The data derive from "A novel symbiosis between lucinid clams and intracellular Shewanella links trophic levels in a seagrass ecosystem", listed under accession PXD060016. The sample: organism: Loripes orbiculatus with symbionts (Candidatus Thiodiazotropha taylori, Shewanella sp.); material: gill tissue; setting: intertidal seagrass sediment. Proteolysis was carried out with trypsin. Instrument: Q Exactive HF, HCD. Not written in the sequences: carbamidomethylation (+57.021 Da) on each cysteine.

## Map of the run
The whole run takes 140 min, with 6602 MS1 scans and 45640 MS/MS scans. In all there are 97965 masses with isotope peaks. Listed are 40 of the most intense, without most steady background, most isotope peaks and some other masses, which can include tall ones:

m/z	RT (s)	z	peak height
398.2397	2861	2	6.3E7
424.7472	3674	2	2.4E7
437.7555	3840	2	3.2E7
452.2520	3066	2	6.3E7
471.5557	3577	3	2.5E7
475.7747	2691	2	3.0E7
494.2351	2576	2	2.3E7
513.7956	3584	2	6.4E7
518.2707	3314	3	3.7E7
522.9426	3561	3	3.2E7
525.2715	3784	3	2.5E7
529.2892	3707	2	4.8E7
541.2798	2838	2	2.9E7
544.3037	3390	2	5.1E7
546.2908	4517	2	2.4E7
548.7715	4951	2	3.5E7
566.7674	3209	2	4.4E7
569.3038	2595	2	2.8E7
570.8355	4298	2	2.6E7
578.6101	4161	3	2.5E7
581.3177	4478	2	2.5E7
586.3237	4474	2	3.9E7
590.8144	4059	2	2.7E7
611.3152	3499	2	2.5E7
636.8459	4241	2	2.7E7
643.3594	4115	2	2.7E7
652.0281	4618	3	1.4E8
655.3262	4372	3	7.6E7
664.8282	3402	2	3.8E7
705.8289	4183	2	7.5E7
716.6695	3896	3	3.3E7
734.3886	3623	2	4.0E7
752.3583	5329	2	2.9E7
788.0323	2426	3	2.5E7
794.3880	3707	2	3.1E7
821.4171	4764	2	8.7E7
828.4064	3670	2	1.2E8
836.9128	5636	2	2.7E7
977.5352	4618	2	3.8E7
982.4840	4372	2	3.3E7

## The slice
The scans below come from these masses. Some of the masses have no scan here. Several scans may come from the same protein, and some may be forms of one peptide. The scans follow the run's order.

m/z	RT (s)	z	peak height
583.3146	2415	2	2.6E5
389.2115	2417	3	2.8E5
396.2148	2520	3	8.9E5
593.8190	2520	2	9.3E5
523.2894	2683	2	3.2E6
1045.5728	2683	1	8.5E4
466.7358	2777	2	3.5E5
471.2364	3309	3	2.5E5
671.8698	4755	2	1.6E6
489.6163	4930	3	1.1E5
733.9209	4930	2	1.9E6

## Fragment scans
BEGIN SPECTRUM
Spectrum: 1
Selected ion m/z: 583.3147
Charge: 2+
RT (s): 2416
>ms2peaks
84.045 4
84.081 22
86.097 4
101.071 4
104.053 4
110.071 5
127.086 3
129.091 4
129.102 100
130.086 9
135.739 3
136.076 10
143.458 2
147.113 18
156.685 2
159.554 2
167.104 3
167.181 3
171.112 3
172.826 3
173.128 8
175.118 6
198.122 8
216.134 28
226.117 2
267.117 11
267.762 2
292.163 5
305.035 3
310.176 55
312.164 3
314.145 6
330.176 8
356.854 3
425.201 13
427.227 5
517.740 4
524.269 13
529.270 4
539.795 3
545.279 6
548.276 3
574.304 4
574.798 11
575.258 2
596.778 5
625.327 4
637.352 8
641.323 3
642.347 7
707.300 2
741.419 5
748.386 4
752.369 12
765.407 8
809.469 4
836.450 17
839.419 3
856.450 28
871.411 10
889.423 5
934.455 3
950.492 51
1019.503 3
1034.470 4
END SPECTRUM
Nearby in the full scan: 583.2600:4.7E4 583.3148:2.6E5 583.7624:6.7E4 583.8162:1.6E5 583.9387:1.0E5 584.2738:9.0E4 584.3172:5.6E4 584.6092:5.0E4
Peptide: SKNAQIVDYK (prob. 0.99)
Marked peaks: y1 (147.11); y2 (310.18); y3 (425.20); y4 (524.27); y5 (637.35); y6 (765.41); y7 (836.45); y8 (950.49); y9^2+ (539.80); b2 (216.13); b3 (330.18); b5 (529.27); b6 (642.35); b7 (741.42); b8 (856.45); b9 (1019.50); y1-H2O (129.10); y1-NH3 (130.09); y2-H2O (292.16); y6-NH3 (748.39); b2-H2O (198.12); b3-H2O (312.16); b6-NH3 (625.33); b8-NH3 (839.42); precursor-H2O^2+ (574.30); precursor-NH3^2+ (574.80); int. NAQ (314.15); int. NAQI (427.23); immonium Q-NH3 (84.05); immonium K-NH3 (84.08); immonium L/I (86.10); immonium Q (101.07); immonium Y (136.08)

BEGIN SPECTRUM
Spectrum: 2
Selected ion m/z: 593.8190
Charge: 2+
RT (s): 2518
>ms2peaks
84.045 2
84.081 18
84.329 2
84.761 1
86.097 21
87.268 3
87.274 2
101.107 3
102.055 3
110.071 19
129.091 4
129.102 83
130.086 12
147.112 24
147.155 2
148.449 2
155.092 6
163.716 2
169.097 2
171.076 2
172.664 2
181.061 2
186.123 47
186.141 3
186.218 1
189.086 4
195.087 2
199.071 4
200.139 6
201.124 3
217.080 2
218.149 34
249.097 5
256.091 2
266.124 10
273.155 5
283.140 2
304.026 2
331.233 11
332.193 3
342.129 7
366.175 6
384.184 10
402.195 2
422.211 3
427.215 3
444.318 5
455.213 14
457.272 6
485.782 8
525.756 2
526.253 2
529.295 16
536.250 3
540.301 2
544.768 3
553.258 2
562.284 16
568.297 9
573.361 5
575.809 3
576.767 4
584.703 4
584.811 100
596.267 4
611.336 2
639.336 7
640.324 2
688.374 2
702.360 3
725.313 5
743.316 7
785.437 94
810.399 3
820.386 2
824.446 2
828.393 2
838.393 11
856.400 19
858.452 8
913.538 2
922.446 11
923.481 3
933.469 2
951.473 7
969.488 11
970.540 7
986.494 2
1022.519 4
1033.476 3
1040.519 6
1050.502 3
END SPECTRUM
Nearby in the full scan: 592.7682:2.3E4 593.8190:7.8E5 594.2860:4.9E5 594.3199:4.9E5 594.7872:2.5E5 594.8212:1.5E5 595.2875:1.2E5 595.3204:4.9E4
Peptide: ESGKPDEIIAK (prob. 0.99)
Marked peaks: y1 (147.11); y2 (218.15); y3 (331.23); y4 (444.32); y5 (573.36); y6 (688.37); y7 (785.44); y8 (913.54); y8^2+ (457.27); y9 (970.54); y9^2+ (485.78); y10^2+ (529.30); b2 (217.08); b4 (402.20); b7 (743.32); b8 (856.40); b9 (969.49); b10 (1040.52); y1-H2O (129.10); y1-NH3 (130.09); y2-H2O (200.14); y2-NH3 (201.12); b2-H2O (199.07); b3-H2O (256.09); b4-H2O (384.18); b6-H2O (596.27); b7-H2O (725.31); b8-H2O (838.39); b9-H2O (951.47); b10-H2O (1022.52); a1 (102.06); a2 (189.09); precursor-H2O^2+ (584.81); int. GK (186.12); int. SGK (273.16); int. PDE (342.13); int. PDEI (455.21); int. PDEII (568.30); int. PDEIIA (639.34); immonium E-H2O (84.05); immonium K-NH3 (84.08); immonium L/I (86.10); immonium K (101.11)

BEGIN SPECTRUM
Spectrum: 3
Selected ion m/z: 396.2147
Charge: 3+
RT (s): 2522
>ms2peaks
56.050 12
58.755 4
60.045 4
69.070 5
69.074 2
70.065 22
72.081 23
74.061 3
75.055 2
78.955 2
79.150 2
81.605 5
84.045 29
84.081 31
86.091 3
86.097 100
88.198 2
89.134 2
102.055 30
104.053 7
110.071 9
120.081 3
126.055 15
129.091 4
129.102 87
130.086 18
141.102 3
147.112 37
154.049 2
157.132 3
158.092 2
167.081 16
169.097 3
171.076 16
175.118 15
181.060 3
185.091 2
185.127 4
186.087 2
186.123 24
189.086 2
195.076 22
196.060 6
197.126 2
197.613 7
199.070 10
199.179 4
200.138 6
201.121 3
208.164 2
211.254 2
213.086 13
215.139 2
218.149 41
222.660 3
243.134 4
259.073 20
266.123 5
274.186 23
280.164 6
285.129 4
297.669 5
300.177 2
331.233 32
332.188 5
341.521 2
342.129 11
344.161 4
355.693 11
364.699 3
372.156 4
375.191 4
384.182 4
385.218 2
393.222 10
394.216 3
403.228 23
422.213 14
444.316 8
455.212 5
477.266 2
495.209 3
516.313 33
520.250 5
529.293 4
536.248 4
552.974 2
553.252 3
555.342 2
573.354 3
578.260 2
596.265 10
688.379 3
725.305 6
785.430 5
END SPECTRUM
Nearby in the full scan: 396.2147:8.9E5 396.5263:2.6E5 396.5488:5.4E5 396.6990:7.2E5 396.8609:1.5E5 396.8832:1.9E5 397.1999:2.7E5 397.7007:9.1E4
The same neutral mass as scan 2, in a different charge state and at about the same time. The peaks in common include that scan's y1, y2, y3, y4, y5, y6, y7 and y10^2+.
Peptide: ESGKPDEIIAK (prob. 0.99)
Marked peaks: y1 (147.11); y1^2+ (74.06); y2 (218.15); y3 (331.23); y4 (444.32); y4^2+ (222.66); y5 (573.35); y6 (688.38); y7 (785.43); y7^2+ (393.22); y10^2+ (529.29); b7^2+ (372.16); y1-H2O (129.10); y1-NH3 (130.09); y2-H2O (200.14); y2-NH3 (201.12); y5-H2O (555.34); y9-NH3^2+ (477.27); b2-H2O (199.07); b4-H2O (384.18); b6-H2O (596.27); b7-H2O (725.31); a1 (102.06); a2 (189.09); int. PDE (342.13); int. PDEI (455.21); immonium S (60.05); immonium P (70.07); immonium E-H2O (84.05); immonium K-NH3 (84.08); immonium L/I (86.10)

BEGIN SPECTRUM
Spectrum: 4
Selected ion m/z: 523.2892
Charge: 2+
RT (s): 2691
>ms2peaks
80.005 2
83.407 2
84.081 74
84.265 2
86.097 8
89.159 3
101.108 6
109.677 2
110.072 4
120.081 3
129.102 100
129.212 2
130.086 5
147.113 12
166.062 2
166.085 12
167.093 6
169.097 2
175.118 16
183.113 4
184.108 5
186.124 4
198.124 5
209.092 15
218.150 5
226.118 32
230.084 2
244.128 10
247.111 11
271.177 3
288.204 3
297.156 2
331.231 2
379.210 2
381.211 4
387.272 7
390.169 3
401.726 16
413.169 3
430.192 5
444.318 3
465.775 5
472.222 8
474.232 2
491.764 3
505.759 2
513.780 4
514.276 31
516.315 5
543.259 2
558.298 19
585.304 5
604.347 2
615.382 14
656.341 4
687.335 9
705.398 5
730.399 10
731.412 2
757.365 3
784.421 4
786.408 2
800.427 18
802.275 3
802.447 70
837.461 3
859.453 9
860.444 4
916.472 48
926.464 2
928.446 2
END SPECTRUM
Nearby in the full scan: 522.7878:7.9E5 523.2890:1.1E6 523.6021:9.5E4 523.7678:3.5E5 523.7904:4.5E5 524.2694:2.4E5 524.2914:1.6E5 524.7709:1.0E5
Peptide: KGEDVEVLR via the M+1 peak (prob. 0.99)
Marked peaks: y1 (175.12); y2 (288.20); y3 (387.27); y4 (516.32); y5 (615.38); y7 (859.45); y8 (916.47); b2 (186.12); b4 (430.19); b7 (757.37); y2-NH3 (271.18); b2-NH3 (169.10); b3-H2O (297.16); b4-NH3 (413.17); a1 (101.11); precursor-H2O^2+ (513.78); precursor-NH3^2+ (514.28); immonium K-NH3 (84.08); immonium L/I (86.10)

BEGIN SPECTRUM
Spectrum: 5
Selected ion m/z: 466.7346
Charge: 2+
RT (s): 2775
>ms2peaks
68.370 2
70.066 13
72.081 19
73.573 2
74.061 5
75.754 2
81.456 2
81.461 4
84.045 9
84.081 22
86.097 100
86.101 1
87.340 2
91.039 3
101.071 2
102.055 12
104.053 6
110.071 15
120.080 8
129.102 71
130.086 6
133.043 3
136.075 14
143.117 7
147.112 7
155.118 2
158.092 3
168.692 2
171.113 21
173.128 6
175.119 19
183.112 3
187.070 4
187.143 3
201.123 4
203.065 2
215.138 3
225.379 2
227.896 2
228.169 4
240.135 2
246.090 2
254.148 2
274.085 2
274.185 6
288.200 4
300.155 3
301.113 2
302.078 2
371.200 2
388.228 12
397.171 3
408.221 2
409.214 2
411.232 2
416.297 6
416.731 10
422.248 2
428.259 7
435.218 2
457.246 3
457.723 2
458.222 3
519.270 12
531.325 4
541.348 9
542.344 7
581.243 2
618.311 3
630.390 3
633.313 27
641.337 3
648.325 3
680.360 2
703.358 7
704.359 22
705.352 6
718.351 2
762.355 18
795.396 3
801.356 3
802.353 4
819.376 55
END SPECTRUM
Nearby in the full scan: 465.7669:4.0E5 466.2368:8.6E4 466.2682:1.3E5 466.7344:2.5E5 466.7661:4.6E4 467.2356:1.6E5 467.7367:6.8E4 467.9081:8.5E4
Peptide: LGENMNVR (prob. 0.99)
Marked peaks: y1 (175.12); y2 (274.19); y3 (388.23); y4 (519.27); y5 (633.31); y6 (762.36); y7 (819.38); b2 (171.11); b3 (300.16); y1-NH3 (158.09); y3-NH3 (371.20); y7-NH3 (802.35); b4-NH3 (397.17); a2 (143.12); precursor-NH3^2+ (458.22); int. GE (187.07); int. NM (246.09); int. GEN (301.11); immonium V (72.08); immonium E-H2O (84.05); immonium L/I (86.10); immonium E (102.06); immonium M (104.05)

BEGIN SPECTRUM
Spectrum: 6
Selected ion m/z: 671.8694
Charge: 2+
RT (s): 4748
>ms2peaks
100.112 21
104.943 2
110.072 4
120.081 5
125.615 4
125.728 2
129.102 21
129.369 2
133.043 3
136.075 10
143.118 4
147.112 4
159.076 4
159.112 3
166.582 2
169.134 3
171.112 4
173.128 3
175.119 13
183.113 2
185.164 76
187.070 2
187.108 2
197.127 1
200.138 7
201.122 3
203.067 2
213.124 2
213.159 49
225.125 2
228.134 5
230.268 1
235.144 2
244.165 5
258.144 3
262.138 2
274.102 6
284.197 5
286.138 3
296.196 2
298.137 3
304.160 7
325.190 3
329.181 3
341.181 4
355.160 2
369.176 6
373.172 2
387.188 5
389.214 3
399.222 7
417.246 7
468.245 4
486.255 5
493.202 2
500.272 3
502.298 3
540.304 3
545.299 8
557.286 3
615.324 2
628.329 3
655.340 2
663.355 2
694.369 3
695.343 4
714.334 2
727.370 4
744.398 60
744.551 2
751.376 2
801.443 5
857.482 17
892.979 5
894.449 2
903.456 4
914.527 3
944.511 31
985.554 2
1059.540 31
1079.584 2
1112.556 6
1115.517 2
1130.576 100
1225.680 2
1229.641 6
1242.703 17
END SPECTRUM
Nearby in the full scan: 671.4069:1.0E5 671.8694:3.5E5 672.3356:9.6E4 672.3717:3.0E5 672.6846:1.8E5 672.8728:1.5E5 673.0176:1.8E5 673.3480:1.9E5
Peptide: LVADSIAQQLER (prob. 0.99)
Marked peaks: y1 (175.12); y2 (304.16); y3 (417.25); y4 (545.30); y6 (744.40); y7 (857.48); y8 (944.51); y9 (1059.54); y10 (1130.58); y11 (1229.64); y11^2+ (615.32); b2 (213.16); b3 (284.20); b4 (399.22); b5 (486.26); y6-NH3 (727.37); y10-H2O (1112.56); b5-H2O (468.25); a2 (185.16); precursor-NH3^2+ (663.36); int. VA-CO (143.12); int. AD-CO (159.08); int. VA (171.11); int. SI-CO (173.13); int. SI-H2O (183.11); int. AD (187.07); int. SI (201.12); int. DS (203.07); int. ADS (274.10); int. VAD (286.14); int. VADS (373.17); int. ADSI (387.19)

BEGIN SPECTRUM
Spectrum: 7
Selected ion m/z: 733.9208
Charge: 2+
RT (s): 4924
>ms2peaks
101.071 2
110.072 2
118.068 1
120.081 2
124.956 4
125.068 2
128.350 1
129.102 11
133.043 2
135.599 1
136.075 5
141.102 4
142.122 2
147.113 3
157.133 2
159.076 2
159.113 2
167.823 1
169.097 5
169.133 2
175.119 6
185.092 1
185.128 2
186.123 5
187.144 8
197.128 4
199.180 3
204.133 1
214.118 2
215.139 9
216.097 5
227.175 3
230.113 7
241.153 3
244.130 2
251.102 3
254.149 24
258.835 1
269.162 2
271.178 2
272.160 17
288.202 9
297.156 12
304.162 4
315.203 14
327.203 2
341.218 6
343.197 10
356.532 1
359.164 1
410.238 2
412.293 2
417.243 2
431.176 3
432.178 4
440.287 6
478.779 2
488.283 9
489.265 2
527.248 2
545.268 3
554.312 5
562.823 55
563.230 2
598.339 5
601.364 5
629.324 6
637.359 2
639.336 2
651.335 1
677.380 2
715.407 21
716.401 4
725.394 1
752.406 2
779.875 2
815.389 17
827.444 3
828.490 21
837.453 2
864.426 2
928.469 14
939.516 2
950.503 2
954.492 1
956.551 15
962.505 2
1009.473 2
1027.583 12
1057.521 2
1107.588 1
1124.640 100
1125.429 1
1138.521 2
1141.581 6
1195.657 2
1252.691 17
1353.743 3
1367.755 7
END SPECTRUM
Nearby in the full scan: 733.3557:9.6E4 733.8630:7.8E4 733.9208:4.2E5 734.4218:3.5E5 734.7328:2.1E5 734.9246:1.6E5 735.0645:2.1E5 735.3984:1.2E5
Peptide: LAGTPAQINIAEIR (prob. 0.99)
Marked peaks: y1 (175.12); y2 (288.20); y3 (417.24); y4 (488.28); y5 (601.36); y6 (715.41); y7 (828.49); y8 (956.55); y8^2+ (478.78); y9 (1027.58); y10 (1124.64); y10^2+ (562.82); y13 (1353.74); y13^2+ (677.38); b2 (185.13); b4 (343.20); b7 (639.34); y2-NH3 (271.18); y8-NH3 (939.52); y10-NH3^2+ (554.31); a2 (157.13); a4 (315.20); int. PA-CO (141.10); int. GT (159.08); int. PA (169.10); int. AGT (230.11); int. PAQ (297.16); int. INI (341.22); int. PAQI (410.24); immonium Q (101.07)

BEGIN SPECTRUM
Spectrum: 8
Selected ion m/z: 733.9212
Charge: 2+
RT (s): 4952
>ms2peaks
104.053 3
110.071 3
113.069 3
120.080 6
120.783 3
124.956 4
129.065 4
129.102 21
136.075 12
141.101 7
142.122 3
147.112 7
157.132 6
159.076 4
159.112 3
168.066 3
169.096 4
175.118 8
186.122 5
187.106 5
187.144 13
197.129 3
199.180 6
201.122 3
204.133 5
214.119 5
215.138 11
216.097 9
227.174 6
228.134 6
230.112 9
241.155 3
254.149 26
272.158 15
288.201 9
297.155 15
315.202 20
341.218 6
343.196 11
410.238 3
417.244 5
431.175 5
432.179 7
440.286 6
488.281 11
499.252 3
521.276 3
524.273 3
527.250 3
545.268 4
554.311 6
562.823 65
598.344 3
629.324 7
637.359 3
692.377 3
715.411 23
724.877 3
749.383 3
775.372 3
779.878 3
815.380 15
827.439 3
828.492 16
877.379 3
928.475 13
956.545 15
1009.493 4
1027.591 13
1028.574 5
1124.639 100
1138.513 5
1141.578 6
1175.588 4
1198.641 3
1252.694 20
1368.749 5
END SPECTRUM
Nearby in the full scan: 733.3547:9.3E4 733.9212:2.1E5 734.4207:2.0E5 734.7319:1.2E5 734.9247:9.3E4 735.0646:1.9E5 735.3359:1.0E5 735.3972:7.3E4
The same precursor as scan 7 and at about the same time. Recurring here: that scan's y3, y4, y6, y7, y8, y9, y10 and y10^2+.
Peptide: LAGTPAQINIAEIR (prob. 0.99)
Marked peaks: y1 (175.12); y2 (288.20); y3 (417.24); y4 (488.28); y6 (715.41); y7 (828.49); y8 (956.55); y9 (1027.59); y10 (1124.64); y10^2+ (562.82); b4 (343.20); y10-NH3^2+ (554.31); a2 (157.13); a4 (315.20); int. AG (129.07); int. PA-CO (141.10); int. GT (159.08); int. PA (169.10); int. IN (228.13); int. AGT (230.11); int. PAQ (297.16); int. INI (341.22); int. PAQI (410.24)

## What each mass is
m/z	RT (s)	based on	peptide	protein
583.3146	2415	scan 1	SKNAQIVDYK	tsf
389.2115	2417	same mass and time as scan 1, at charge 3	SKNAQIVDYK	tsf
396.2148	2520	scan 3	ESGKPDEIIAK	tsf
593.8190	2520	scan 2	ESGKPDEIIAK	tsf
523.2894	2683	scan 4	KGEDVEVLR via the M+1 peak	rpsC
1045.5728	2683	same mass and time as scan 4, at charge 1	KGEDVEVLR via the M+1 peak	rpsC
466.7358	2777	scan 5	LGENMNVR	tsf
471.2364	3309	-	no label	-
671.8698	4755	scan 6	LVADSIAQQLER	rpsC
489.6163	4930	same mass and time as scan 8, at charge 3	LAGTPAQINIAEIR	rpsC
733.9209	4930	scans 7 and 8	LAGTPAQINIAEIR	rpsC

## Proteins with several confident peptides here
- Scans 1, 2, 3 and 5: 3 peptides of Elongation factor Ts (tsf, A0A9E4P3X6, Candidatus Thiodiazotropha). These scans cover residues 136-143, 216-226 and 260-269 of its 295 residues.
- Scans 4, 6, 7 and 8: 3 peptides of Small ribosomal subunit protein uS3 (rpsC, A0A073KLS7, Shewanella xiamenensis). These scans cover residues 80-88, 94-107 and 115-126 of its 230 residues.